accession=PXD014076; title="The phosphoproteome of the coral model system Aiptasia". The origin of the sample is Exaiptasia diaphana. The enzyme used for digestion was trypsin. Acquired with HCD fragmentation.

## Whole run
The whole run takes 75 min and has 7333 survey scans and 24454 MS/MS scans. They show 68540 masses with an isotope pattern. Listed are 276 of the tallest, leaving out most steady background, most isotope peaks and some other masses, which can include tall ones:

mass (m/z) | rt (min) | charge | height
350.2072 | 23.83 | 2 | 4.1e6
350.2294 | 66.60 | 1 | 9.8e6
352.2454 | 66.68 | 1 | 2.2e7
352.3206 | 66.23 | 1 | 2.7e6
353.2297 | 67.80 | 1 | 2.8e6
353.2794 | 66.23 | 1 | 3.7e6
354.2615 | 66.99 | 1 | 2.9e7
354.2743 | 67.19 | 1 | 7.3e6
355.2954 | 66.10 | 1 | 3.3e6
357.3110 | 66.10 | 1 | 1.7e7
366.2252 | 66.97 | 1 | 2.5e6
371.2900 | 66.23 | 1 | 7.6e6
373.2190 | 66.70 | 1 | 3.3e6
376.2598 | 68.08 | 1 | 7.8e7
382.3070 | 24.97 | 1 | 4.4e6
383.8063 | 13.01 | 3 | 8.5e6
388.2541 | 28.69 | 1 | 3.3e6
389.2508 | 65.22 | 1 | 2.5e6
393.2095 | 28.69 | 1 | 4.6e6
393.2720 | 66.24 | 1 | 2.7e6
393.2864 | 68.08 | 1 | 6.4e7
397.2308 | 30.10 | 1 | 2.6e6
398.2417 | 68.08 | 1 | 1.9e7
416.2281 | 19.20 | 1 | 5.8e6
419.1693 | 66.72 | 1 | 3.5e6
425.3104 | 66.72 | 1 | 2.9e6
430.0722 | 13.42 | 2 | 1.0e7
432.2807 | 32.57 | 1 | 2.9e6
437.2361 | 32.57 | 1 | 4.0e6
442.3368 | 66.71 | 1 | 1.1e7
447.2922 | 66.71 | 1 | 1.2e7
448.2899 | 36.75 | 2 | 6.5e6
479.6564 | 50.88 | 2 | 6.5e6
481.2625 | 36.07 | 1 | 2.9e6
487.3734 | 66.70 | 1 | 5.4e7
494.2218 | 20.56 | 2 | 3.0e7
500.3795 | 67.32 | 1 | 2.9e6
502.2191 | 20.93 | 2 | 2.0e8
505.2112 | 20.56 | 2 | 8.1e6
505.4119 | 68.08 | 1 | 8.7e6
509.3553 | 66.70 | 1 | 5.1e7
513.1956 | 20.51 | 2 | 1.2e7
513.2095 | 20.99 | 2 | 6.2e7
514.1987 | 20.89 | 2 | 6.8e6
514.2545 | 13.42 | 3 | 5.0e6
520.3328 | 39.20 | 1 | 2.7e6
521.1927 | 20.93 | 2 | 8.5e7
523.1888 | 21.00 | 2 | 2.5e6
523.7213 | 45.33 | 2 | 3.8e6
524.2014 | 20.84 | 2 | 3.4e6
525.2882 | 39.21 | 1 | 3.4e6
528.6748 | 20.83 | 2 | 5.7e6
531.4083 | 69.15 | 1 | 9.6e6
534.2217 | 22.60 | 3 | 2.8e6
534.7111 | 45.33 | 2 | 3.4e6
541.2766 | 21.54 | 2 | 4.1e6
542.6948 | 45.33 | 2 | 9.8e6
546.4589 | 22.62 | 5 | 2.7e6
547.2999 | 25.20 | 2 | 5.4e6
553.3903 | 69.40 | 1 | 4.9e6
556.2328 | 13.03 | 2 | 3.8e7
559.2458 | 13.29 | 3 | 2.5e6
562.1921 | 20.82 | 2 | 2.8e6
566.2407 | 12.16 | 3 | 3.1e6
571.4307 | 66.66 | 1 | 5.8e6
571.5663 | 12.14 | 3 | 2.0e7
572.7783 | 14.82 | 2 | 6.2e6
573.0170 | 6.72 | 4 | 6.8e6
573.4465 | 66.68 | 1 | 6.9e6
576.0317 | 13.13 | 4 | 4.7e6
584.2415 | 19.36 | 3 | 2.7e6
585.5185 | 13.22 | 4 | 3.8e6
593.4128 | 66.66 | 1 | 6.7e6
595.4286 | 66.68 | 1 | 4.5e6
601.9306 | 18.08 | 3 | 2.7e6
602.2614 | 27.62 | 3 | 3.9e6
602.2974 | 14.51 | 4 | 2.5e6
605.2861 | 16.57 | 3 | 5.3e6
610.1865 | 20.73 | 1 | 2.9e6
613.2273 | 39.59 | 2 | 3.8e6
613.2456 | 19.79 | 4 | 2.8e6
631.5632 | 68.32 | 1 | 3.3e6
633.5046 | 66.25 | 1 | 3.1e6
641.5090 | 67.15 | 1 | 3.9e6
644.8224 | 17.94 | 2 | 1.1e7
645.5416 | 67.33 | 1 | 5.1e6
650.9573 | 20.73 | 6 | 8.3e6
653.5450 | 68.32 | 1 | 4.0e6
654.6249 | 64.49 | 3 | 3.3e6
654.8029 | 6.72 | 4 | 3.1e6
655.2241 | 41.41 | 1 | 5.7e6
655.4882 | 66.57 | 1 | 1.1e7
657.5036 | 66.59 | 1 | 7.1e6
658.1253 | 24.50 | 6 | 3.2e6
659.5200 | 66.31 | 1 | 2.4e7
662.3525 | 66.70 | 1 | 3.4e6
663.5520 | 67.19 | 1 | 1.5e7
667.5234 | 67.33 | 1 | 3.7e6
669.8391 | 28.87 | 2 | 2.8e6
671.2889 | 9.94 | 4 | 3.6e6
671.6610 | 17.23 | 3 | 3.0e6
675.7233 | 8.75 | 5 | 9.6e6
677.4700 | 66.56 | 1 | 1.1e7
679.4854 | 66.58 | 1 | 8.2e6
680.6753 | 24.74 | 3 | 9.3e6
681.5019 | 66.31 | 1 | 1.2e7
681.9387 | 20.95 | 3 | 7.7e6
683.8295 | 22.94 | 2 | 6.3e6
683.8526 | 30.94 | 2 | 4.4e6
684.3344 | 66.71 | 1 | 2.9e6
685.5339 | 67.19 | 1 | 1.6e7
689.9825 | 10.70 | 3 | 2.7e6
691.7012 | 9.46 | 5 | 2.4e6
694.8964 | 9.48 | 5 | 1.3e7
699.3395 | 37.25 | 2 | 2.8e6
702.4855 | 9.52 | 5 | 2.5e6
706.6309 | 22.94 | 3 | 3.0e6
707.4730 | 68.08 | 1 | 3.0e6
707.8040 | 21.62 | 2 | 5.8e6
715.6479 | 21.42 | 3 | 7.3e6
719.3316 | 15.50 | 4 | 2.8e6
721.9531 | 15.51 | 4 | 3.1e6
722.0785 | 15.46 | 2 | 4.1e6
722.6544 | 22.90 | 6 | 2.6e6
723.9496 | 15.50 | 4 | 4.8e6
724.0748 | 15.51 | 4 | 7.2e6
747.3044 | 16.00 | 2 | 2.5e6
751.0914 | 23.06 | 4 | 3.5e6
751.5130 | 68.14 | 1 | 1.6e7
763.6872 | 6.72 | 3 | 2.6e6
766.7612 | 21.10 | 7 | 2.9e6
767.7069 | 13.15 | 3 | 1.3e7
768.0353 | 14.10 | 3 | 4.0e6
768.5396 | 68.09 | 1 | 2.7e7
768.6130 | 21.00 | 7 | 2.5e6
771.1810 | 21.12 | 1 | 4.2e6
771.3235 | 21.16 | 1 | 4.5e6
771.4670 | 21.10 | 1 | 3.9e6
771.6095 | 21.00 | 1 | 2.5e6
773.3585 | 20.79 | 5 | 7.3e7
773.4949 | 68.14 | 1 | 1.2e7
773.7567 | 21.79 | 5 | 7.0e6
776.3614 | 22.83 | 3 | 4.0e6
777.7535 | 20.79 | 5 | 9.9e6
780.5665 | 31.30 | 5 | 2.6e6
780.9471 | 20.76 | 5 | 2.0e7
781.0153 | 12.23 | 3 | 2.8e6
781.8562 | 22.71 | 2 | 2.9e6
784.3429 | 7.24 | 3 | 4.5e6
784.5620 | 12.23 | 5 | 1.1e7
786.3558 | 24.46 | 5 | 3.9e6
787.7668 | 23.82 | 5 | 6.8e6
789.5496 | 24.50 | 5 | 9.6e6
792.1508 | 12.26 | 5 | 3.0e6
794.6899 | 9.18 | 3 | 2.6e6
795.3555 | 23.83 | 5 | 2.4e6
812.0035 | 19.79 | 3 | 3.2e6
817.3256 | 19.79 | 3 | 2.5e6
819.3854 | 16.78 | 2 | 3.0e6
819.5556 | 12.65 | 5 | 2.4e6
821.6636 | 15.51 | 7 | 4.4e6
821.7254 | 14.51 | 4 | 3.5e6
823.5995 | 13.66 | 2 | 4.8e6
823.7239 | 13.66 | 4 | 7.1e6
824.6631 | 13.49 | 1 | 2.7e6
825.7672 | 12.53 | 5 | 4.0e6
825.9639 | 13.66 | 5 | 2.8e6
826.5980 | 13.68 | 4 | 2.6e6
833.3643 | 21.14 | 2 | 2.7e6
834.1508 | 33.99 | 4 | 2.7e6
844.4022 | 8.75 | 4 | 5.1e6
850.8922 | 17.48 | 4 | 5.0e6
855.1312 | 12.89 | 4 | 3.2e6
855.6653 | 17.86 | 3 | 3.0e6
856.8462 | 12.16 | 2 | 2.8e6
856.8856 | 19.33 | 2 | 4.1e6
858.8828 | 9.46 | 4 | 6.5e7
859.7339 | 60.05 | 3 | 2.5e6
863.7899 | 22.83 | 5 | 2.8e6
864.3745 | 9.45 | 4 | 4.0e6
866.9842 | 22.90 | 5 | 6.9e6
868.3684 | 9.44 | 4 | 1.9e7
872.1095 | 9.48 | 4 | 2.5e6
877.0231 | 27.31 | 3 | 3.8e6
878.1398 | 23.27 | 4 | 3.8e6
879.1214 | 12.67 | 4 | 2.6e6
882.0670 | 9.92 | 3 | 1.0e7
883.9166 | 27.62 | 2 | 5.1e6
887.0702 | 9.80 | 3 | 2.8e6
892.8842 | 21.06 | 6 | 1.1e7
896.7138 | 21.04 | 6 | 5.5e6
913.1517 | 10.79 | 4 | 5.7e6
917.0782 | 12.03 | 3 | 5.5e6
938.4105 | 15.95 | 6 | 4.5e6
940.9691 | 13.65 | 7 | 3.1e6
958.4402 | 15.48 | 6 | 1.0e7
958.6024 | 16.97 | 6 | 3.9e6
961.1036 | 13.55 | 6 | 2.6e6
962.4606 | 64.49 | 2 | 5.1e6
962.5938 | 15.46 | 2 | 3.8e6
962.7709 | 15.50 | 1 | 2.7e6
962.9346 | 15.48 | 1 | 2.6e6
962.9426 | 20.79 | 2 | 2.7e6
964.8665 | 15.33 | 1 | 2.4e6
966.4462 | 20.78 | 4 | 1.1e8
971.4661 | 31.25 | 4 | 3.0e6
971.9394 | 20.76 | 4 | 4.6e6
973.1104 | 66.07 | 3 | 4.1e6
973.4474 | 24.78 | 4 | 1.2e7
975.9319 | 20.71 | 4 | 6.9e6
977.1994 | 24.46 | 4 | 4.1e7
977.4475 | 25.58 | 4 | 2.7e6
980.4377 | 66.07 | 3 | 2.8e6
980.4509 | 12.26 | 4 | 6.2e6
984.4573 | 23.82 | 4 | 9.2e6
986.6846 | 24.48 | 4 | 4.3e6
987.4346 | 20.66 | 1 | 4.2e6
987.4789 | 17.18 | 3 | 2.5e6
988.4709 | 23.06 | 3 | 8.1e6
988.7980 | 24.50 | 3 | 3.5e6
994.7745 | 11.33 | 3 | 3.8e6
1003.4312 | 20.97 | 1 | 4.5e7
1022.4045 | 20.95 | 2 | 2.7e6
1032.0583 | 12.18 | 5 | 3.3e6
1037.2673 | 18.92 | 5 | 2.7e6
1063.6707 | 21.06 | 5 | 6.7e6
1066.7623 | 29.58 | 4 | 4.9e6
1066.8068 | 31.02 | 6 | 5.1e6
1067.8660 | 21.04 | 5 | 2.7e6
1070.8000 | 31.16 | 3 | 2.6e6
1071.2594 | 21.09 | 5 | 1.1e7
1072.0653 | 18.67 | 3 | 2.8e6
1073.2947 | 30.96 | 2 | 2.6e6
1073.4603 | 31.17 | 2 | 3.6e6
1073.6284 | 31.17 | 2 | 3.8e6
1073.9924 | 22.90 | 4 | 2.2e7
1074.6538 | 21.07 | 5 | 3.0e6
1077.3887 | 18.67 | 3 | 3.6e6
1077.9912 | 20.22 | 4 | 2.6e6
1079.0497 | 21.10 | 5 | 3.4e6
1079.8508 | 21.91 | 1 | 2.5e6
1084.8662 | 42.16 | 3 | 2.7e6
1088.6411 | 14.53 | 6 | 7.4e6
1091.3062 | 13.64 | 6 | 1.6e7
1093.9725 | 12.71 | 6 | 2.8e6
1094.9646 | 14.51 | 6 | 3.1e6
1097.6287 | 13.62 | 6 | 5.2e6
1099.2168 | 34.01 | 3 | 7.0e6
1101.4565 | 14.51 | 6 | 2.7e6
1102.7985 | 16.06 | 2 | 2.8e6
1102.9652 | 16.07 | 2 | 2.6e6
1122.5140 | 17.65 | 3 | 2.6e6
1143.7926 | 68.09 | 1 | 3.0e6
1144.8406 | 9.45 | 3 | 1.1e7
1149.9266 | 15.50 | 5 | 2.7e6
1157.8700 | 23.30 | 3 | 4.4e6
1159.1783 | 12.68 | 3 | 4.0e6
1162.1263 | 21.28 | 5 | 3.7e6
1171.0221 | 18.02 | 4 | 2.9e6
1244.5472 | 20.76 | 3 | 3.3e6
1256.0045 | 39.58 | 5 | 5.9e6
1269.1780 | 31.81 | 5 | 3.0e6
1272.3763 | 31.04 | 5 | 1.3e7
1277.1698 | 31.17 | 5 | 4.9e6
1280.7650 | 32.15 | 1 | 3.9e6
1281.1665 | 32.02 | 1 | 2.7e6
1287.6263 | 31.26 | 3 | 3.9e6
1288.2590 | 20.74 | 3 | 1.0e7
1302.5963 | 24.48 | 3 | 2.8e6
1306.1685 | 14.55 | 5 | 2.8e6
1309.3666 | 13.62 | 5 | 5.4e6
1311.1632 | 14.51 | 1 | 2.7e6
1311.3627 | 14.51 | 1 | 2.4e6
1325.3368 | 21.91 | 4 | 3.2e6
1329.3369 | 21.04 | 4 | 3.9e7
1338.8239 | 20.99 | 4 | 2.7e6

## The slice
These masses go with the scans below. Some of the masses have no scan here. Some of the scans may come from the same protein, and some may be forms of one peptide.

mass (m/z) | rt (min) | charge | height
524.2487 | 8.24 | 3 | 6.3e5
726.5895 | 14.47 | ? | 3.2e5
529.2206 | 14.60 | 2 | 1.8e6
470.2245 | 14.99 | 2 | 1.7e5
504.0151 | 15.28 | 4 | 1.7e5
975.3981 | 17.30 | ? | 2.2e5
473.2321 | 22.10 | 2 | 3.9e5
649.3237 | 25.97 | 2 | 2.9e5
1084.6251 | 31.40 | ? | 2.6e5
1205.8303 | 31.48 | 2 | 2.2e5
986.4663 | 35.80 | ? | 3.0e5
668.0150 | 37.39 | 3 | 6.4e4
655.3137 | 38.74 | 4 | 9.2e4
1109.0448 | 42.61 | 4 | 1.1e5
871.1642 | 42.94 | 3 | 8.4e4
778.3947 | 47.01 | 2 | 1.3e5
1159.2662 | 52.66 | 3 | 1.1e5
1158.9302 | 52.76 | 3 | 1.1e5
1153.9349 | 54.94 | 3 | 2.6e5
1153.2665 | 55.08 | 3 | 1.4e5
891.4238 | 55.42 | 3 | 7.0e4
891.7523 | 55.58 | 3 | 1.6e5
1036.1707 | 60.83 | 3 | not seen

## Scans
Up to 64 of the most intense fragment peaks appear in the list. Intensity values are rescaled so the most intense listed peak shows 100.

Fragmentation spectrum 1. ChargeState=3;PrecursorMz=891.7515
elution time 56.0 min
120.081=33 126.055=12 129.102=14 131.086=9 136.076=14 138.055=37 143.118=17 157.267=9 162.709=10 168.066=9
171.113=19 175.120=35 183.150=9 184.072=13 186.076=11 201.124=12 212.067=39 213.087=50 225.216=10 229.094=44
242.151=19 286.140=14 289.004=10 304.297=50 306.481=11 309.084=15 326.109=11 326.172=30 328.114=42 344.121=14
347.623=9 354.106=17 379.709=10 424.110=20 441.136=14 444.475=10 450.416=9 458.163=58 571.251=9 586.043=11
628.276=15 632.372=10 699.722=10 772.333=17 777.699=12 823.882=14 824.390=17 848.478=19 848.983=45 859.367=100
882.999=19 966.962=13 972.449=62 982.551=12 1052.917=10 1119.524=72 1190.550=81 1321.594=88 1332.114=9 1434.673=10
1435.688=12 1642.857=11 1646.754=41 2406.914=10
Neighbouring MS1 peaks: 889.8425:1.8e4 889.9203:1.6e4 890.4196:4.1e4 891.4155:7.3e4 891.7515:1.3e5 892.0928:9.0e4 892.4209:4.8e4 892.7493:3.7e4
Interpreted peaks:
* 175.120 = y1
* 628.276 = y5
* 772.333 = y7
* 859.367 = y8
* 972.449 = y9
* 1119.524 = y10
* 1190.550 = y11
* 1321.594 = y12
* 1434.673 = y13
* 1646.754 = y15
* 823.882 = y15^2
* 229.094 = b2
* 458.163 = b4
* 571.251 = b5
* 212.067 = b2-NH3
* 326.109 = b3-NH3
* 441.136 = b4-NH3
* 143.118 = internal-AV-CO
* 171.113 = internal-AV
* 201.124 = internal-IS
* 213.087 = internal-DP
* 242.151 = internal-AVA
* 286.140 = internal-AVD
* 326.172 = internal-PDI
* 328.114 = internal-DPD
* 344.121 = internal-NND
* 120.081 = imm. F
* 824.390 = y15^2 13C
* 1435.688 = y13 13C
Ranking:
1. NNNDIAVAVDPDIMAFISGSSHNDR with an M+1 precursor (confidence 0.99)

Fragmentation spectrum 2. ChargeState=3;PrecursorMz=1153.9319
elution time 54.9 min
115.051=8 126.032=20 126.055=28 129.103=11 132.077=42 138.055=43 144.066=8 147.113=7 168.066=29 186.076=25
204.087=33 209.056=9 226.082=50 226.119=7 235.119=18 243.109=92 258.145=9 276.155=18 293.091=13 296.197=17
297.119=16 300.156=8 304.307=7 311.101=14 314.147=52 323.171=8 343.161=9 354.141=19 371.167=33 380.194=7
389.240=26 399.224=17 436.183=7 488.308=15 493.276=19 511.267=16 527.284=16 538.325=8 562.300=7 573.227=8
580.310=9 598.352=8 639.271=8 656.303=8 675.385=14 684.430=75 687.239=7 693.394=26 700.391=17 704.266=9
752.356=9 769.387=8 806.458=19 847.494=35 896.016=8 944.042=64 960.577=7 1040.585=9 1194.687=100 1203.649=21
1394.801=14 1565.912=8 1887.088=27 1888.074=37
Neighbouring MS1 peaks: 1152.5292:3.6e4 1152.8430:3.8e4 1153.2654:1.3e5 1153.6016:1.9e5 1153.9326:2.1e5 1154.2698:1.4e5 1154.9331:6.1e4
Interpreted peaks:
* 147.113 = y1
* 276.155 = y2
* 389.240 = y3
* 488.308 = y4
* 684.430 = y6
* 847.494 = y7
* 960.577 = y8
* 1194.687 = y10
* 1394.801 = y12
* 1887.088 = y17
* 944.042 = y17^2
* 243.109 = b2
* 314.147 = b3
* 371.167 = b4
* 656.303 = b7
* 769.387 = b8
* 129.103 = y1-H2O
* 258.145 = y2-H2O
* 226.082 = b2-NH3
* 297.119 = b3-NH3
* 354.141 = b4-NH3
* 639.271 = b7-NH3
* 752.356 = b8-NH3
* 226.119 = internal-QP
* 235.119 = internal-PH
* 296.197 = internal-PVV
* 300.156 = internal-DAL
* 323.171 = internal-QPP
* 343.161 = internal-AGVD
* 380.194 = internal-PPQG
* 399.224 = internal-VDAL
* 493.276 = internal-PPQGL
* 511.267 = internal-PHLY
* 538.325 = internal-PVVLE
* 580.310 = internal-PPQGLS
Ranking:
1. NQAGVDALVMTNDNQPPQGLSIPHLYPVVLEK with an M+2 precursor (confidence 0.55)
2. NQAGVDALVMTNDN(deam)QPPQGLSIPHLYPVVLEK with an M+1 precursor (confidence 0.15)
3. NQAGVDALVMTN(deam)DNQPPQGLSIPHLYPVVLEK with an M+1 precursor (confidence 0.15)
The extra dalton could be deamidation or an isotope peak.

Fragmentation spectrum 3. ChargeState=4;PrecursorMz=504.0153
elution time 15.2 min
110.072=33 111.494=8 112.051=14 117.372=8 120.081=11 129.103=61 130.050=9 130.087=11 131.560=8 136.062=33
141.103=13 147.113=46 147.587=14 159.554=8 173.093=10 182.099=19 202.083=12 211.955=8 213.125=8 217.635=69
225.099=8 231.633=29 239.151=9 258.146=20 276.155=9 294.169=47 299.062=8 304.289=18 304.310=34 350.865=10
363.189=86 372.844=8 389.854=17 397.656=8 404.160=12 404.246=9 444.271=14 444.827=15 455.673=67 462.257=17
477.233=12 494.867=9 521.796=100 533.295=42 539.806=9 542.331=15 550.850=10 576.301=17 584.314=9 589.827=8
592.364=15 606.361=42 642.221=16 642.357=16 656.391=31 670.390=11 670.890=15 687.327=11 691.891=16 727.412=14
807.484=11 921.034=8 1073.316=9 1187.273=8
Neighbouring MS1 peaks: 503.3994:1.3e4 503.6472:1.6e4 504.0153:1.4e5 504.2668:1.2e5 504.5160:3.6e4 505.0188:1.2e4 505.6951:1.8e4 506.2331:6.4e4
Interpreted peaks:
* 147.113 = y1
* 276.155 = y2
* 363.189 = y3
* 182.099 = y3^2
* 477.233 = y4
* 576.301 = y5
* 642.357 = y11^2
* 691.891 = y12^2
* 727.412 = y13^2
* 294.169 = b2
* 147.587 = b2^2
* 129.103 = y1-H2O
* 130.087 = y1-NH3
* 258.146 = y2-H2O
* 173.093 = y3-H2O^2
* 687.327 = y6-NH3
* 584.314 = y10-NH3^2
* 462.257 = b4-H3PO4
* 231.633 = b4-H3PO4^2
* 533.295 = b5-H3PO4
* 444.271 = b8-H3PO4^2
* 542.331 = b10-H3PO4^2
* 606.361 = b11-H3PO4^2
* 670.390 = b12-H3PO4^2
* 202.083 = internal-NS
* 110.072 = imm. H
* 670.890 = b12-H3PO4^2 13C
Ranking:
1. RHS(ph)VAVVRPVQQVNSEK (confidence 0.99)

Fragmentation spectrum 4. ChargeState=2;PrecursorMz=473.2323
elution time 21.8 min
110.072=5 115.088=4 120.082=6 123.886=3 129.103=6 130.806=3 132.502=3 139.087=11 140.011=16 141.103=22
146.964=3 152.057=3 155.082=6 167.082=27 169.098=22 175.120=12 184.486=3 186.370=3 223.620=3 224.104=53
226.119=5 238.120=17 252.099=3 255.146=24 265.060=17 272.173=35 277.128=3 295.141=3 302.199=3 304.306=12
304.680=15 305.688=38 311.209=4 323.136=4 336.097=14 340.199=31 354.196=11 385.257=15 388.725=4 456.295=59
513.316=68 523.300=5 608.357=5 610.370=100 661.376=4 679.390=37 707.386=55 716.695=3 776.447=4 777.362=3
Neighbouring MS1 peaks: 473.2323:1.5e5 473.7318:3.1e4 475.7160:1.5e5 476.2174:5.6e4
Interpreted peaks:
* 175.120 = y1
* 272.173 = y2
* 385.257 = y3
* 456.295 = y4
* 513.316 = y5
* 610.370 = y6
* 305.688 = y6^2
* 777.362 = y7
* 169.098 = b2
* 336.097 = b3
* 255.146 = y2-NH3
* 679.390 = y7-H3PO4
* 340.199 = y7-H3PO4^2
* 776.447 = y8-H3PO4
* 388.725 = y8-H3PO4^2
* 238.120 = b3-H3PO4
* 141.103 = a2
* 155.082 = internal-PG
* 226.119 = internal-PGA
* 265.060 = internal-PS(ph)
Ranking:
1. APS(ph)PGAIPR (confidence 0.99)

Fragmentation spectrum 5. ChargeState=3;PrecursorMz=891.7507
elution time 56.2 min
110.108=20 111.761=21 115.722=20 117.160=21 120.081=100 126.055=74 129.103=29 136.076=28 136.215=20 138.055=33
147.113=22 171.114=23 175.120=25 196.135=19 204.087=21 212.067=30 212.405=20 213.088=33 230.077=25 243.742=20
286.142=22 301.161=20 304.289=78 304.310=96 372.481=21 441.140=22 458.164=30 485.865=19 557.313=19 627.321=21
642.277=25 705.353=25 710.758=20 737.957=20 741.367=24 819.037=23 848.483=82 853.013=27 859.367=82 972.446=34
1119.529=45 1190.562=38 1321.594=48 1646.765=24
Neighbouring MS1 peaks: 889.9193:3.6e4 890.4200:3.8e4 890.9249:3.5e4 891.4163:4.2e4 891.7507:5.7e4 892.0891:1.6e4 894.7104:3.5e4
Interpreted peaks:
* 175.120 = y1
* 859.367 = y8
* 972.446 = y9
* 1119.529 = y10
* 1190.562 = y11
* 1321.594 = y12
* 1646.765 = y15
* 458.164 = b4
* 642.277 = b6
* 212.067 = b2-NH3
* 441.140 = b4-NH3
* 286.142 = internal-AVD
* 120.081 = imm. F
Ranking:
1. NNNDIAVAVDPDIMAFISGSSHNDR with an M+1 precursor (confidence 0.90)

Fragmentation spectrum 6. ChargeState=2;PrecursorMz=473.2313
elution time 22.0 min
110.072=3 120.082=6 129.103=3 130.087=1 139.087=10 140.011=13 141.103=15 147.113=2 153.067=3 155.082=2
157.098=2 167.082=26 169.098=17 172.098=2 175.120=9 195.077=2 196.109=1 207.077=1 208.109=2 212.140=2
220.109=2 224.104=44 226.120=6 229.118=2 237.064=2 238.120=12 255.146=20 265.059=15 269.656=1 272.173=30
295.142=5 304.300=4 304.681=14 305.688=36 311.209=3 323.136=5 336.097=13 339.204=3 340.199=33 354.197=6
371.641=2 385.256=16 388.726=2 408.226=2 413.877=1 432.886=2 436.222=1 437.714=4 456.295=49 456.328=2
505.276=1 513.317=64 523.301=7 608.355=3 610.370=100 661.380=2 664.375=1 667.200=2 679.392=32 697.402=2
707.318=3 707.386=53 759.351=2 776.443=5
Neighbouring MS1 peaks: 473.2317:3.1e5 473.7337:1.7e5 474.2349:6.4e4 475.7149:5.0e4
The same precursor as scan 4 and at about the same time. The peaks in common include scan 4's b3, y1, y2, y3, y4, y5, y6 and y6^2.
Interpreted peaks:
* 175.120 = y1
* 272.173 = y2
* 385.256 = y3
* 456.295 = y4
* 513.317 = y5
* 610.370 = y6
* 305.688 = y6^2
* 437.714 = y8^2
* 169.098 = b2
* 336.097 = b3
* 255.146 = y2-NH3
* 679.392 = y7-H3PO4
* 759.351 = y7-H2O
* 340.199 = y7-H3PO4^2
* 776.443 = y8-H3PO4
* 388.726 = y8-H3PO4^2
* 238.120 = b3-H3PO4
* 141.103 = a2
* 155.082 = internal-PG
* 226.120 = internal-PGA
* 237.064 = internal-PS(ph)-CO
* 265.059 = internal-PS(ph)
* 339.204 = internal-PGAI
Ranking:
1. APS(ph)PGAIPR (confidence 0.99)

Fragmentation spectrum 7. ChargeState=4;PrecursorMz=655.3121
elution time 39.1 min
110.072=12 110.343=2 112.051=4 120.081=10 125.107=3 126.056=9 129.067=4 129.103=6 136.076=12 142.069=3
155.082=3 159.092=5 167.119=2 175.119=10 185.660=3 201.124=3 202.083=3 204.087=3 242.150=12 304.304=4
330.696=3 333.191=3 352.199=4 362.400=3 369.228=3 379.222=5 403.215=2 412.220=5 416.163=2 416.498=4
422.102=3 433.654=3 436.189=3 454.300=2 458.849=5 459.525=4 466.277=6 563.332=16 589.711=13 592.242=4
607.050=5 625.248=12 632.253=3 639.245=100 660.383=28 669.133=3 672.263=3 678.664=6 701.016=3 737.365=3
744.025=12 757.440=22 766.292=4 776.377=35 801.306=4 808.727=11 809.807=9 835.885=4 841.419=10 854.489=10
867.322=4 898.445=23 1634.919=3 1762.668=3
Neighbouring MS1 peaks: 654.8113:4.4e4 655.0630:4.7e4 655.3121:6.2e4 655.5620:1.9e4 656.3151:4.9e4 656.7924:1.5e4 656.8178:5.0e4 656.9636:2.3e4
Interpreted peaks: no ion series assigned
Ranking: no confident match

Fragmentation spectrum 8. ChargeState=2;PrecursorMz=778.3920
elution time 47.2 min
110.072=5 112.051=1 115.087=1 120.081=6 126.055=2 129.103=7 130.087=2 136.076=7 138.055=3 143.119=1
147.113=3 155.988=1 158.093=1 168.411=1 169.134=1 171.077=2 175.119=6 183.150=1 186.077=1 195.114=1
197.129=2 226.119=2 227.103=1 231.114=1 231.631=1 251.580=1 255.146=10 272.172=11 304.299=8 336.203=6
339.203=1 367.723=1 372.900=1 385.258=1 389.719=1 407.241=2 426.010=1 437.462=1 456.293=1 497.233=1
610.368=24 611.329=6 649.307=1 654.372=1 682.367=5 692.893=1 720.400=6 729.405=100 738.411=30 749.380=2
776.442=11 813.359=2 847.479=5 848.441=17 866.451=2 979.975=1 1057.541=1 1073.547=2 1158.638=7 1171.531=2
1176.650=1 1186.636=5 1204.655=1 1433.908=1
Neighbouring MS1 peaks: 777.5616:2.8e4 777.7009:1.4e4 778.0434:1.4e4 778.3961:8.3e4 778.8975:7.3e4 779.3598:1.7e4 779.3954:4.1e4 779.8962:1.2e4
Compared with scan 4, the neutral mass is about 610.32 Da heavier. The peaks in common include scan 4's y1, y2, y3, y4 and y6.
Interpreted peaks:
* 175.119 = y1
* 272.172 = y2
* 385.258 = y3
* 456.293 = y4
* 610.368 = y6
* 611.329 = b5
* 682.367 = b6
* 1171.531 = b11
* 158.093 = y1-NH3
* 255.146 = y2-NH3
* 776.442 = y8-H3PO4
* 847.479 = y9-H3PO4
* 848.441 = b8-H3PO4
* 1073.547 = b11-H3PO4
* 1186.636 = b12-H3PO4
* 231.114 = a2
* 654.372 = a6
* 729.405 = precursor-H3PO4^2
* 169.134 = internal-PV-CO
* 197.129 = internal-PV
* 226.119 = internal-PGA
* 339.203 = internal-PGAI
* 120.081 = imm. F
Ranking:
1. (pyro)-QFPVRAPS(ph)PGAIPR (confidence 0.95)

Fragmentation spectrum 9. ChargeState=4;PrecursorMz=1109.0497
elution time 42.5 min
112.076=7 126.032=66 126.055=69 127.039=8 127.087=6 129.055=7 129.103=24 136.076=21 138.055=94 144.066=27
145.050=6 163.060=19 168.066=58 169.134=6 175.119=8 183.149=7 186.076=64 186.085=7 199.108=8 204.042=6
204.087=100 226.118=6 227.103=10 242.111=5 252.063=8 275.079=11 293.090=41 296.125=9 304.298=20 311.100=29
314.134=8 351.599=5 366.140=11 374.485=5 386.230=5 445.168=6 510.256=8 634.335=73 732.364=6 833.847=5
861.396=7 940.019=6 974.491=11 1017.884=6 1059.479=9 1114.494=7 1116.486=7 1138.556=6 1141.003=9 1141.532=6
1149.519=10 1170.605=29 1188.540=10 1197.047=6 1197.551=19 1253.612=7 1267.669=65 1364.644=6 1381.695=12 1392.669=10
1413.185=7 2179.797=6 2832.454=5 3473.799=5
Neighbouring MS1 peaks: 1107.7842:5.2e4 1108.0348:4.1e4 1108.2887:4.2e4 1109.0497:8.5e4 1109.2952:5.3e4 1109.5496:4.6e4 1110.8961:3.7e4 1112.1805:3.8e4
Interpreted peaks:
* 175.119 = y1
* 732.364 = y6
* 861.396 = y7
* 974.491 = y8
* 1170.605 = y10
* 1267.669 = y11
* 634.335 = y11^2
* 1381.695 = y12
* 445.168 = b4
* 1138.556 = b10
* 1149.519 = b20^2
* 1141.003 = b20-NH3^2
* 1197.047 = b21-H2O^2
* 1197.551 = b21-NH3^2
* 296.125 = internal-PES-H2O
* 314.134 = internal-PES
Ranking:
1. DSNQLQTHTIENKQENNESSIPESLTLNPPVIETNNIDR with an M+1 precursor (confidence 0.85)

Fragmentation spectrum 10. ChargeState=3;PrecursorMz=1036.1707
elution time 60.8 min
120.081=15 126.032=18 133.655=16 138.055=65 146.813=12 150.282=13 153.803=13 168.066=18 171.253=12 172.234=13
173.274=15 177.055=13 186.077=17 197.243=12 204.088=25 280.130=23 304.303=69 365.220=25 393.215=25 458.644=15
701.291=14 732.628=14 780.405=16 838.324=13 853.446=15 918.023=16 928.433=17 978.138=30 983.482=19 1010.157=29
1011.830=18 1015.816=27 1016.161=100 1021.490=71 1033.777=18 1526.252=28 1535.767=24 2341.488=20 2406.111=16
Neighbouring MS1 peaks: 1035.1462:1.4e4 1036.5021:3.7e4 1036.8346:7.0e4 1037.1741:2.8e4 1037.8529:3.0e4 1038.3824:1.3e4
Interpreted peaks: no ion series assigned
Ranking: unknown

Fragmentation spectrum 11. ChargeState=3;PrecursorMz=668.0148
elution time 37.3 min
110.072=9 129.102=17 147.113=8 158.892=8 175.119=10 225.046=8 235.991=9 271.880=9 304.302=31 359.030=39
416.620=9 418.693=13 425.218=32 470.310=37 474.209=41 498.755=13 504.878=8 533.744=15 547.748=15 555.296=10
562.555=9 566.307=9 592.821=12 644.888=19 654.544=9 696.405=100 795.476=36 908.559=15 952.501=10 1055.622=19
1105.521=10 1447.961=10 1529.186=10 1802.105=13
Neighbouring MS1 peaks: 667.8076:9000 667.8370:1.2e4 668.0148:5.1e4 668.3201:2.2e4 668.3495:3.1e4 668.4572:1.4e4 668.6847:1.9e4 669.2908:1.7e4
Interpreted peaks:
* 175.119 = y1
* 470.310 = y4
* 696.405 = y6
* 795.476 = y7
* 908.559 = y8
* 1055.622 = y9
* 474.209 = b8^2
* 547.748 = b9^2
* 425.218 = b8-H3PO4^2
* 498.755 = b9-H3PO4^2
* 555.296 = b10-H3PO4^2
* 110.072 = imm. H
Ranking:
1. RLSTGS(ph)HQFLVPEVPVR (confidence 0.50)
2. RLS(ph)TGSHQFLVPEVPVR (confidence 0.35)
3. RLST(ph)GSHQFLVPEVPVR (confidence 0.05)
Too few site-determining ions to place the modification firmly.

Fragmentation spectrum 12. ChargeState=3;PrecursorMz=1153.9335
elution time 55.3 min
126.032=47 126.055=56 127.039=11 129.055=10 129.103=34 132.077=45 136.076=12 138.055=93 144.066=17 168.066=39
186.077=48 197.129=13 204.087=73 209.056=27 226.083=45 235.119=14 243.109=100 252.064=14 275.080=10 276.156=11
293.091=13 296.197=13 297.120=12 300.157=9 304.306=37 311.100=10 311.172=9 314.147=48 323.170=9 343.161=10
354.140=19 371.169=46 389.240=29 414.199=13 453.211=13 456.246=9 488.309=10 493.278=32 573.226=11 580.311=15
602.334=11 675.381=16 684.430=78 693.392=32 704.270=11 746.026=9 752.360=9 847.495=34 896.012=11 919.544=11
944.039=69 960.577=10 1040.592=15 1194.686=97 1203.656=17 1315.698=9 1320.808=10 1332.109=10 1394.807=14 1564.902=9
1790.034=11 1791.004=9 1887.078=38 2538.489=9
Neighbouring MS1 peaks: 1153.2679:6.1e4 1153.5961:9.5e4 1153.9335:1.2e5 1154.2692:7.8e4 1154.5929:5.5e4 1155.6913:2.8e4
Interpreted peaks:
* 276.156 = y2
* 389.240 = y3
* 488.309 = y4
* 684.430 = y6
* 847.495 = y7
* 960.577 = y8
* 1194.686 = y10
* 1394.807 = y12
* 1564.902 = y14
* 1790.034 = y16
* 1887.078 = y17
* 944.039 = y17^2
* 243.109 = b2
* 314.147 = b3
* 371.169 = b4
* 129.103 = y1-H2O
* 226.083 = b2-NH3
* 297.120 = b3-NH3
* 354.140 = b4-NH3
* 453.211 = b5-NH3
* 752.360 = b8-NH3
* 197.129 = internal-PV
* 235.119 = internal-PH
* 296.197 = internal-PVV
* 300.157 = internal-DAL
* 323.170 = internal-QPP
* 343.161 = internal-AGVD
* 493.278 = internal-PPQGL
* 580.311 = internal-PPQGLS
* 136.076 = imm. Y
Ranking:
1. NQAGVDALVMTNDNQPPQGLSIPHLYPVVLEK with an M+2 precursor (confidence 0.75)
2. NQAGVDALVMTNDN(deam)QPPQGLSIPHLYPVVLEK with an M+1 precursor (confidence 0.05)
3. NQAGVDALVMTN(deam)DNQPPQGLSIPHLYPVVLEK with an M+1 precursor (confidence 0.05)
The extra dalton could be deamidation or an isotope peak.

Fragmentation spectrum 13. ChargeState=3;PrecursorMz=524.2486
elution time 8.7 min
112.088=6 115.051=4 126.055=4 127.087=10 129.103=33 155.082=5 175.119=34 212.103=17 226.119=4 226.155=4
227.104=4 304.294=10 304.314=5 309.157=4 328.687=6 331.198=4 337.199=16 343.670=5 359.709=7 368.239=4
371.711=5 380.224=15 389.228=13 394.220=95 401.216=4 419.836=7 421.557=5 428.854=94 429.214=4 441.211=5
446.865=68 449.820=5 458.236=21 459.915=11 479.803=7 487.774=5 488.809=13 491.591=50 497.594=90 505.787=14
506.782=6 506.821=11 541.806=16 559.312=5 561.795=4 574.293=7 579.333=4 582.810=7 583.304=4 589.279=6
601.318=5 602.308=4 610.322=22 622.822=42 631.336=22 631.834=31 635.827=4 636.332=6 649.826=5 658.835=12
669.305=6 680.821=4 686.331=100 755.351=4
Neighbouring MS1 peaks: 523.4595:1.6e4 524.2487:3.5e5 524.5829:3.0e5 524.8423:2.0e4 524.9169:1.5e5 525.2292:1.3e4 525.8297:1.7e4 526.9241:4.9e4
Interpreted peaks:
* 175.119 = y1
* 401.216 = y3
* 458.236 = y4
* 589.279 = y5
* 686.331 = y6
* 343.670 = y6^2
* 115.051 = b2
* 212.103 = b3
* 309.157 = b4
* 359.709 = b7^2
* 441.211 = y4-NH3
* 669.305 = y6-NH3
* 755.351 = y7-H3PO4
* 582.810 = y10-H3PO4^2
* 631.336 = y11-H3PO4^2
* 394.220 = b8-H3PO4^2
* 649.826 = b13-H3PO4^2
* 491.591 = precursor-H3PO4^3
* 112.088 = imm. R-NH3
* 631.834 = y11-H3PO4^2 13C
Ranking:
1. GGPPPRRS(ph)PMGPER (confidence 0.99)

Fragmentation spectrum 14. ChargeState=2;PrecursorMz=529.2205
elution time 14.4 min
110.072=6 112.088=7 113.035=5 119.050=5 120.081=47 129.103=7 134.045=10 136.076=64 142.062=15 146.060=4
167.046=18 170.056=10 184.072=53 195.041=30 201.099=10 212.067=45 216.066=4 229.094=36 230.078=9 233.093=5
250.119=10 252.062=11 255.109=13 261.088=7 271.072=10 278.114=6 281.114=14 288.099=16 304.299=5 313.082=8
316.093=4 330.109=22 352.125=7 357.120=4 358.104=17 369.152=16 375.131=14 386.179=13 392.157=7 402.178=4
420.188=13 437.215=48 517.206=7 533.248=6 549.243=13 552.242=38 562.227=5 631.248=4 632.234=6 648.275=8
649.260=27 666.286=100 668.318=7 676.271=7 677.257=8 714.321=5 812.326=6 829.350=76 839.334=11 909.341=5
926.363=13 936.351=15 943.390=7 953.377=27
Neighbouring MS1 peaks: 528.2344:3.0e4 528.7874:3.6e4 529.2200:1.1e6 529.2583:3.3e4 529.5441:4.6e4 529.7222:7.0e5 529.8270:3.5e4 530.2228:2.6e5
Interpreted peaks:
* 134.045 = y1
* 281.114 = y2
* 437.215 = y3
* 552.242 = y4
* 666.286 = y5
* 829.350 = y6
* 943.390 = y7
* 229.094 = b2
* 392.157 = b3
* 420.188 = y3-NH3
* 648.275 = y5-H2O
* 649.260 = y5-NH3
* 812.326 = y6-NH3
* 926.363 = y7-NH3
* 212.067 = b2-NH3
* 375.131 = b3-NH3
* 201.099 = a2
* 230.078 = internal-ND
* 250.119 = internal-NY-CO
* 278.114 = internal-NY
* 386.179 = internal-NDR
* 533.248 = internal-NDRF
* 549.243 = internal-YNDR
* 112.088 = imm. R-NH3
* 120.081 = imm. F
* 136.076 = imm. Y
Ranking:
1. NNYNDRFD (confidence 0.99)

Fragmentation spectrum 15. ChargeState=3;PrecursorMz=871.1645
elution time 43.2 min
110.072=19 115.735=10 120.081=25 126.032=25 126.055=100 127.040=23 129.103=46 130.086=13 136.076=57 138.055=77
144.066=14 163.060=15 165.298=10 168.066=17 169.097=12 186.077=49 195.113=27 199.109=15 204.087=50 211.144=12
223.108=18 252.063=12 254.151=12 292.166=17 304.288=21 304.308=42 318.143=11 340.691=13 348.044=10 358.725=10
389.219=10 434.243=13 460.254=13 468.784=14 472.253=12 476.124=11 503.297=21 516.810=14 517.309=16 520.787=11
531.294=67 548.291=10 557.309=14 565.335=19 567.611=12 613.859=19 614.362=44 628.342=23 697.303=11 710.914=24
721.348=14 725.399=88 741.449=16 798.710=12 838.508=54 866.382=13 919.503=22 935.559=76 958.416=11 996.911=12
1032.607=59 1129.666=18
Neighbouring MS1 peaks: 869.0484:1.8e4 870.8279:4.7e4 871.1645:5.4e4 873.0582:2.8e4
Interpreted peaks:
* 741.449 = y7
* 838.508 = y8
* 935.559 = y9
* 1032.607 = y10
* 516.810 = y10^2
* 1129.666 = y11
* 565.335 = y11^2
* 613.859 = y12^2
* 710.914 = y14^2
* 129.103 = y1-H2O
* 130.086 = y1-NH3
* 254.151 = b3-H2O
* 292.166 = internal-PPP
* 389.219 = internal-PPPP
* 434.243 = internal-PPPAA
* 460.254 = internal-PPPPA
* 531.294 = internal-PPPPAA
* 557.309 = internal-PPPPPA
* 517.309 = y10^2 13C
* 614.362 = y12^2 13C
Ranking:
1. ASLPPPPPPPPAAPPPPPPPPPTTVVK with an M+1 precursor (confidence 0.90)

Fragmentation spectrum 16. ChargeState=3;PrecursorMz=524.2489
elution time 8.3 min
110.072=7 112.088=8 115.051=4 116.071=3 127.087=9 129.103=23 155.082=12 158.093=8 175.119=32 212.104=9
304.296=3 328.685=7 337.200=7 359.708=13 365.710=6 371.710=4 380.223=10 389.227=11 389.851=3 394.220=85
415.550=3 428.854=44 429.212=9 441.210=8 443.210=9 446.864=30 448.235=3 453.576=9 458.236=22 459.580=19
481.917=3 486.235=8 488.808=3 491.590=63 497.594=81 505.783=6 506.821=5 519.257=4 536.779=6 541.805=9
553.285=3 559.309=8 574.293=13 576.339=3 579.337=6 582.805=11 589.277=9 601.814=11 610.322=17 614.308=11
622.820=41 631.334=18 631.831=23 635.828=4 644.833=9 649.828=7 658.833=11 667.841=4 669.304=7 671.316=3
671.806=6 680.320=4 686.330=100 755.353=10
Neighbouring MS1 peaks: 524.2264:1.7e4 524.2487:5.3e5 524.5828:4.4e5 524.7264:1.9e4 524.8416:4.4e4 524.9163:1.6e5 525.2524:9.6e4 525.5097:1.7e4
Same precursor as scan 13 and at about the same time. Recurring here: that scan's b2, b3, b7^2, y1, y4, y5 and y6.
Interpreted peaks:
* 175.119 = y1
* 458.236 = y4
* 589.277 = y5
* 686.330 = y6
* 680.320 = y11^2
* 486.235 = y12^3
* 115.051 = b2
* 212.104 = b3
* 359.708 = b7^2
* 443.210 = b8^2
* 158.093 = y1-NH3
* 441.210 = y4-NH3
* 669.304 = y6-NH3
* 755.353 = y7-H3PO4
* 582.805 = y10-H3PO4^2
* 631.334 = y11-H3PO4^2
* 671.316 = y11-H2O^2
* 671.806 = y11-NH3^2
* 394.220 = b8-H3PO4^2
* 536.779 = b11-H3PO4^2
* 649.828 = b13-H3PO4^2
* 491.590 = precursor-H3PO4^3
* 127.087 = internal-GP-CO
* 155.082 = internal-GP
* 112.088 = imm. R-NH3
* 631.831 = y11-H3PO4^2 13C
Ranking:
1. GGPPPRRS(ph)PMGPER (confidence 0.99)

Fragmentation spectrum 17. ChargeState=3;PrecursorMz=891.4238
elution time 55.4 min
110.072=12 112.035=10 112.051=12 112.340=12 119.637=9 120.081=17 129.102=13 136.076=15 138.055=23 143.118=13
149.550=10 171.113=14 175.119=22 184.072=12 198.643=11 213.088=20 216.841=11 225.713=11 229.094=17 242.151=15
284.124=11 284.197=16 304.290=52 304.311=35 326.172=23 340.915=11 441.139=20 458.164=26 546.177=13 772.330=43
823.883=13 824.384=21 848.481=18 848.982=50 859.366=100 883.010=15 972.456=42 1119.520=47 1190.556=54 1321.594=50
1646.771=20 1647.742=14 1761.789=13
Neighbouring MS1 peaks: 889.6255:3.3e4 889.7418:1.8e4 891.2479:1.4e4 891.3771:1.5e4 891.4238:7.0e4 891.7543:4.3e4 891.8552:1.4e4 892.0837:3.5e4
Interpreted peaks:
* 175.119 = y1
* 772.330 = y7
* 859.366 = y8
* 972.456 = y9
* 1119.520 = y10
* 1190.556 = y11
* 1321.594 = y12
* 1646.771 = y15
* 823.883 = y15^2
* 1761.789 = y16
* 229.094 = b2
* 458.164 = b4
* 441.139 = b4-NH3
* 143.118 = internal-AV-CO
* 171.113 = internal-AV
* 213.088 = internal-DP
* 242.151 = internal-AVA
* 284.197 = internal-IAV
* 326.172 = internal-PDI
* 110.072 = imm. H
* 120.081 = imm. F
* 824.384 = y15^2 13C
Ranking:
1. NNNDIAVAVDPDIMAFISGSSHNDR (confidence 0.90)

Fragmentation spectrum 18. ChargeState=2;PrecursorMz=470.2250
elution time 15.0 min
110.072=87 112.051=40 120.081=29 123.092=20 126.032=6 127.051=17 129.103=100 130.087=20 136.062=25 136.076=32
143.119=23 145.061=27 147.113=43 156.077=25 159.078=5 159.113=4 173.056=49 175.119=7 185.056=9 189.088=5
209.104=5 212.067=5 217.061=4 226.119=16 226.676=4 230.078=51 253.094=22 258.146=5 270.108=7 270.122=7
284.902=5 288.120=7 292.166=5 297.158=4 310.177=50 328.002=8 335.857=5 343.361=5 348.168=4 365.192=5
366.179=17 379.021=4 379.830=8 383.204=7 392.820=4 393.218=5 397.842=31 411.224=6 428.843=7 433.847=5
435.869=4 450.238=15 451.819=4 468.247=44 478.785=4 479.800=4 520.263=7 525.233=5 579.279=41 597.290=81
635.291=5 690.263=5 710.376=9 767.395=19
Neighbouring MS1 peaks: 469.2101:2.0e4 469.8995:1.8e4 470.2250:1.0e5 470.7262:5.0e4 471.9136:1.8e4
Interpreted peaks:
* 147.113 = y1
* 310.177 = y2
* 411.224 = y3
* 468.247 = y4
* 597.290 = y5
* 710.376 = y6
* 767.395 = y7
* 173.056 = b2
* 230.078 = b3
* 129.103 = y1-H2O
* 130.087 = y1-NH3
* 292.166 = y2-H2O
* 393.218 = y3-H2O
* 450.238 = y4-H2O
* 579.279 = y5-H2O
* 212.067 = b3-H2O
* 145.061 = a2
* 159.078 = internal-GT
* 270.108 = internal-EGT-H2O
* 288.120 = internal-EGT
* 136.076 = imm. Y
Ranking:
1. DGGLEGTYK (confidence 0.99)

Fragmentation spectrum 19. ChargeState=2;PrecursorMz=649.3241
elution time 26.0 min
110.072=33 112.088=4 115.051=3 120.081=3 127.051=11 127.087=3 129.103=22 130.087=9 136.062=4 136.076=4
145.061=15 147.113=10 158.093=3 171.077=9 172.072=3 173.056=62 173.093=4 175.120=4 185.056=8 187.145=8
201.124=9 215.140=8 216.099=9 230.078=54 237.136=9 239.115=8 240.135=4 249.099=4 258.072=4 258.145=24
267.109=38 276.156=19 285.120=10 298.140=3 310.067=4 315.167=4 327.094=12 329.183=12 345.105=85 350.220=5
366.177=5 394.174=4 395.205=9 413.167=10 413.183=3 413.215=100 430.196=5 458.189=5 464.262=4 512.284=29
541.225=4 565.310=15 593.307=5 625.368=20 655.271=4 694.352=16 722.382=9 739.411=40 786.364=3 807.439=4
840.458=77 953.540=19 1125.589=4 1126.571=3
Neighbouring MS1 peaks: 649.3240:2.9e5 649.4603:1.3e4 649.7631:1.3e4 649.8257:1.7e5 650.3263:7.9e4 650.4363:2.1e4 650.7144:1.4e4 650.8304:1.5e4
Interpreted peaks:
* 147.113 = y1
* 276.156 = y2
* 413.215 = y3
* 512.284 = y4
* 625.368 = y5
* 739.411 = y6
* 840.458 = y7
* 953.540 = y8
* 1125.589 = y10
* 173.056 = b2
* 230.078 = b3
* 345.105 = b4
* 458.189 = b5
* 786.364 = b8
* 129.103 = y1-H2O
* 130.087 = y1-NH3
* 258.145 = y2-H2O
* 395.205 = y3-H2O
* 722.382 = y6-NH3
* 327.094 = b4-H2O
* 541.225 = b6-H2O
* 655.271 = b7-H2O
* 145.061 = a2
* 430.196 = a5
* 115.051 = internal-GG
* 187.145 = internal-LT-CO
* 215.140 = internal-LT
* 216.099 = internal-TN
* 237.136 = internal-VH
* 239.115 = internal-HE-CO
* 249.099 = internal-HE-H2O
* 267.109 = internal-HE
* 329.183 = internal-LTN
* 350.220 = internal-LVH
* 366.177 = internal-VHE
* 464.262 = internal-NLVH
* 110.072 = imm. H
Ranking:
1. DGGDLTNLVHEK (confidence 0.99)

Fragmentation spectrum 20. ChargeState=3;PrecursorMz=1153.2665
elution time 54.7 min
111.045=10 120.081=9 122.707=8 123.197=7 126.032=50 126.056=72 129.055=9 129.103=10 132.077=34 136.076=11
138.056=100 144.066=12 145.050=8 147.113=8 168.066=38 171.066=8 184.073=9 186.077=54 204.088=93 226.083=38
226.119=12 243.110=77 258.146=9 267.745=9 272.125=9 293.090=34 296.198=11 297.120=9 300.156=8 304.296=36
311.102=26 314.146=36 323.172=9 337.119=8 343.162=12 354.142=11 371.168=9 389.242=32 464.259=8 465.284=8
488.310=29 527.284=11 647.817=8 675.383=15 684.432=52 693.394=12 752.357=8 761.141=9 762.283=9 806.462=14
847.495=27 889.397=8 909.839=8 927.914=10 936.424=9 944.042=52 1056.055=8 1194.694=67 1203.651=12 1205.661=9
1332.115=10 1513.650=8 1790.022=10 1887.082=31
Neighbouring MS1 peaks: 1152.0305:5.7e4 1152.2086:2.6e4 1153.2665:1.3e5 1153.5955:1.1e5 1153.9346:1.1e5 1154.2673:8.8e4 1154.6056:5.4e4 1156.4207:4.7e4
Interpreted peaks:
* 147.113 = y1
* 389.242 = y3
* 488.310 = y4
* 684.432 = y6
* 847.495 = y7
* 1194.694 = y10
* 1790.022 = y16
* 1887.082 = y17
* 944.042 = y17^2
* 243.110 = b2
* 314.146 = b3
* 371.168 = b4
* 129.103 = y1-H2O
* 258.146 = y2-H2O
* 226.083 = b2-NH3
* 297.120 = b3-NH3
* 354.142 = b4-NH3
* 752.357 = b8-NH3
* 272.125 = internal-GVD
* 296.198 = internal-PVV
* 300.156 = internal-DAL
* 323.172 = internal-QPP
* 343.162 = internal-AGVD
* 136.076 = imm. Y
Ranking:
1. NQAGVDALVMTNDNQPPQGLSIPHLYPVVLEK (confidence 0.90)

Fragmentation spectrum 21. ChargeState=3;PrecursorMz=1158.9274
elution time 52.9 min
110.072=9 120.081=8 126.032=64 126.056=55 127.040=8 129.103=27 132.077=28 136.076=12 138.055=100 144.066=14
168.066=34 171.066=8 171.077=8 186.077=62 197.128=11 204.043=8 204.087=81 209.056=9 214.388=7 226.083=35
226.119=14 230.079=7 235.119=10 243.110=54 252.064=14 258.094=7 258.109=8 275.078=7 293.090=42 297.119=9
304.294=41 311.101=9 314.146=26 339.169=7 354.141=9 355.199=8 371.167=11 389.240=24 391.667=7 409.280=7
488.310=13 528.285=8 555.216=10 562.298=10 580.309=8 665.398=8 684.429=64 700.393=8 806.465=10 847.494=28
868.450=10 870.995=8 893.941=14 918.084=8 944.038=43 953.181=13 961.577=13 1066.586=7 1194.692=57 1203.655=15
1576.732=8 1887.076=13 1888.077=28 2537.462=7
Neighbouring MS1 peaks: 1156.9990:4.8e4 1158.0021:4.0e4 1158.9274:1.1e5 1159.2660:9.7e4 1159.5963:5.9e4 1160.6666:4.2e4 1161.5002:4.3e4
Interpreted peaks:
* 389.240 = y3
* 488.310 = y4
* 684.429 = y6
* 847.494 = y7
* 1194.692 = y10
* 1887.076 = y17
* 944.038 = y17^2
* 243.110 = b2
* 314.146 = b3
* 371.167 = b4
* 868.450 = b9
* 129.103 = y1-H2O
* 226.083 = b2-NH3
* 297.119 = b3-NH3
* 354.141 = b4-NH3
* 409.280 = internal-PVVL
* 580.309 = internal-PPQGLS
* 110.072 = imm. H
* 136.076 = imm. Y
* 1888.077 = y17 13C
Ranking:
1. NQAGVDALVM(ox)TNDNQPPQGLSIPHLYPVVLEK with an M+1 precursor (confidence 0.30)
2. NQAGVDALVM(ox)TNDN(deam)QPPQGLSIPHLYPVVLEK (confidence 0.30)
3. NQAGVDALVM(ox)TN(deam)DNQPPQGLSIPHLYPVVLEK (confidence 0.25)
4. NQAGVDALVM(ox)TNDNQ(deam)PPQGLSIPHLYPVVLEK (confidence 0.05)
The extra dalton could be deamidation or an isotope peak.

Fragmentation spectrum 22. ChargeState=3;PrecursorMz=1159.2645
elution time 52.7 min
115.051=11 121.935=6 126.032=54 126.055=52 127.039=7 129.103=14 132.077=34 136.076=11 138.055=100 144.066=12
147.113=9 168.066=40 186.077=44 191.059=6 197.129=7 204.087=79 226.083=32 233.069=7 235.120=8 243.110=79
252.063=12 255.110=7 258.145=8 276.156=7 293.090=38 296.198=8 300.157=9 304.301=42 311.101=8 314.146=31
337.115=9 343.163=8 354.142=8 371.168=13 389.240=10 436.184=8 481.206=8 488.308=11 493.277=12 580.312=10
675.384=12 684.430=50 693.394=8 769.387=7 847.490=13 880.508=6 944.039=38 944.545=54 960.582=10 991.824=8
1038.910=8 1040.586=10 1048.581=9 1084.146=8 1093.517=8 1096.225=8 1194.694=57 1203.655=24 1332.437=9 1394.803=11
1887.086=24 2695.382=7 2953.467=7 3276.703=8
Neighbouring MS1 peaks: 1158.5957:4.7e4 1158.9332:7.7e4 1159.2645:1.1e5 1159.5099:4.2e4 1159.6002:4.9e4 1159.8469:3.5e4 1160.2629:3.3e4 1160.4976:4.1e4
Interpreted peaks:
* 147.113 = y1
* 276.156 = y2
* 389.240 = y3
* 488.308 = y4
* 684.430 = y6
* 847.490 = y7
* 960.582 = y8
* 1194.694 = y10
* 1394.803 = y12
* 1887.086 = y17
* 944.039 = y17^2
* 243.110 = b2
* 314.146 = b3
* 371.168 = b4
* 769.387 = b8
* 129.103 = y1-H2O
* 258.145 = y2-H2O
* 226.083 = b2-NH3
* 354.142 = b4-NH3
* 296.198 = internal-PVV
* 300.157 = internal-DAL
* 343.163 = internal-AGVD
* 493.277 = internal-PPQGL
* 580.312 = internal-PPQGLS
* 136.076 = imm. Y
* 944.545 = y17^2 13C
Ranking:
1. NQAGVDALVM(ox)TNDNQPPQGLSIPHLYPVVLEK with an M+2 precursor (confidence 0.65)
2. NQAGVDALVM(ox)TNDN(deam)QPPQGLSIPHLYPVVLEK with an M+1 precursor (confidence 0.10)
3. NQAGVDALVM(ox)TN(deam)DNQPPQGLSIPHLYPVVLEK with an M+1 precursor (confidence 0.10)
The extra dalton could be deamidation or an isotope peak.

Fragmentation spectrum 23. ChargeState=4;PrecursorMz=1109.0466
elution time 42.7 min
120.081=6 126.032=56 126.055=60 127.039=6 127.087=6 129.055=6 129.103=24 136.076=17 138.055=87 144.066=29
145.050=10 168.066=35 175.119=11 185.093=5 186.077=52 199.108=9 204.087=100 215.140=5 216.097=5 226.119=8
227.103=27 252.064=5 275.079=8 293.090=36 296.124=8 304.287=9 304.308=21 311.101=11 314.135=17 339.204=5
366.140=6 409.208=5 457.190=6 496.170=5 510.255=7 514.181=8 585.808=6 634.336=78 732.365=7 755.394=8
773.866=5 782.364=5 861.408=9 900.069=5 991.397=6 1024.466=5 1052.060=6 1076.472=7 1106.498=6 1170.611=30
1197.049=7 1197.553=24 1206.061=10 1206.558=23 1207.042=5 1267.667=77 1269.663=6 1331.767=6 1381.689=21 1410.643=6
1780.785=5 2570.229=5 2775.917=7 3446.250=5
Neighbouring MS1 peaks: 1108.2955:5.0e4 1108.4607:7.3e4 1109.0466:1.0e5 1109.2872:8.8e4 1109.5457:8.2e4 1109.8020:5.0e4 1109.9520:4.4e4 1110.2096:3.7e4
Interpreted peaks:
* 175.119 = y1
* 732.365 = y6
* 861.408 = y7
* 1170.611 = y10
* 585.808 = y10^2
* 1267.667 = y11
* 634.336 = y11^2
* 1206.061 = b21^2
* 1197.049 = b21-H2O^2
* 1197.553 = b21-NH3^2
* 1410.643 = b25-NH3^2
* 296.124 = internal-PES-H2O
* 314.135 = internal-PES
* 1206.558 = b21^2 13C
Ranking:
1. DSNQLQTHTIENKQENNESSIPESLTLNPPVIETNNIDR with an M+1 precursor (confidence 0.20)
2. DSN(deam)QLQTHTIENKQENNESSIPESLTLNPPVIETNNIDR (confidence 0.10)
3. DSNQLQTHTIEN(deam)KQENNESSIPESLTLNPPVIETNNIDR (confidence 0.05)
4. DSNQLQTHTIENKQEN(deam)NESSIPESLTLNPPVIETNNIDR (confidence 0.05)
The extra dalton could be deamidation or an isotope peak.

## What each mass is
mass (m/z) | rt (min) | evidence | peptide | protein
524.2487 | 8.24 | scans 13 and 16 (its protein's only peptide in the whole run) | GGPPPRRS(ph)PMGPER | RRM domain-containing protein (A0A913XN97) (rests on one peptide)
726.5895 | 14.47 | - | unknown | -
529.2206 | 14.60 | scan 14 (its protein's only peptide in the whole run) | NNYNDRFD | 60S ribosomal protein L7a (A0A913YCB9) (rests on one peptide)
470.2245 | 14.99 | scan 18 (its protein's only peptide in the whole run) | DGGLEGTYK | Carbonic anhydrase (A0A913WTA9) (rests on one peptide)
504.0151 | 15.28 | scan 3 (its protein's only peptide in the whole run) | RHS(ph)VAVVRPVQQVNSEK | Uncharacterized protein (A0A913Y3G6) (rests on one peptide)
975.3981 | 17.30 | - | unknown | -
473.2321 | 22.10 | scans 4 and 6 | APS(ph)PGAIPR | Uncharacterized protein (A0A913YE76)
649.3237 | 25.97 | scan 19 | DGGDLTNLVHEK | Adenosylhomocysteinase (A0A913XDP4)
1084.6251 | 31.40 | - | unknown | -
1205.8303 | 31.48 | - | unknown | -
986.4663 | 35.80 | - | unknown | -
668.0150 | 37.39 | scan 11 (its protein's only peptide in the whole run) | RLSTGS(ph)HQFLVPEVPVR (site uncertain) | Transcription factor IIIB 90 kDa subunit (A0A913XXD6) (rests on one peptide)
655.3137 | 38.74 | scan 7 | unknown | -
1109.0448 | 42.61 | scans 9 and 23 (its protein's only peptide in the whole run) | DSNQLQTHTIENKQENNESSIPESLTLNPPVIETNNIDR with an M+1 precursor | WD repeat-containing protein 44 (A0A913XFM4) (rests on one peptide)
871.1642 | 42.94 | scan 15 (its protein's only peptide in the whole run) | ASLPPPPPPPPAAPPPPPPPPPTTVVK with an M+1 precursor | Shootin-1 (A0A913WSD3) (rests on one peptide)
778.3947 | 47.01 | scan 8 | (pyro)-QFPVRAPS(ph)PGAIPR | Uncharacterized protein (A0A913YE76)
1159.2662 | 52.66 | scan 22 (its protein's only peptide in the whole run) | NQAGVDALVM(ox)TNDNQPPQGLSIPHLYPVVLEK with an M+2 precursor (uncertain) | Uncharacterized protein (A0A913X307) (rests on one peptide)
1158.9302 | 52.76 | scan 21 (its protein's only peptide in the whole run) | NQAGVDALVM(ox)TNDNQPPQGLSIPHLYPVVLEK with an M+1 precursor (uncertain) | Uncharacterized protein (A0A913X307) (rests on one peptide)
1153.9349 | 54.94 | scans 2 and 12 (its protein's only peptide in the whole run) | NQAGVDALVMTNDNQPPQGLSIPHLYPVVLEK with an M+2 precursor (uncertain) | Uncharacterized protein (A0A913X307) (rests on one peptide)
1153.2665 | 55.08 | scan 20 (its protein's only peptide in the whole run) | NQAGVDALVMTNDNQPPQGLSIPHLYPVVLEK | Uncharacterized protein (A0A913X307) (rests on one peptide)
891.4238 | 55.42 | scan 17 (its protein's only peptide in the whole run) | NNNDIAVAVDPDIMAFISGSSHNDR | Poly [ADP-ribose] polymerase (A0A913WWW8) (rests on one peptide)
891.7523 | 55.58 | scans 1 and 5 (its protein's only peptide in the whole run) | NNNDIAVAVDPDIMAFISGSSHNDR with an M+1 precursor | Poly [ADP-ribose] polymerase (A0A913WWW8) (rests on one peptide)
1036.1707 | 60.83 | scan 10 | unknown | -

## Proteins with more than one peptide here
- Scans 4, 6 and 8: 2 peptides of Uncharacterized protein (A0A913YE76). These scans cover residues 91-104 of its 968 residues.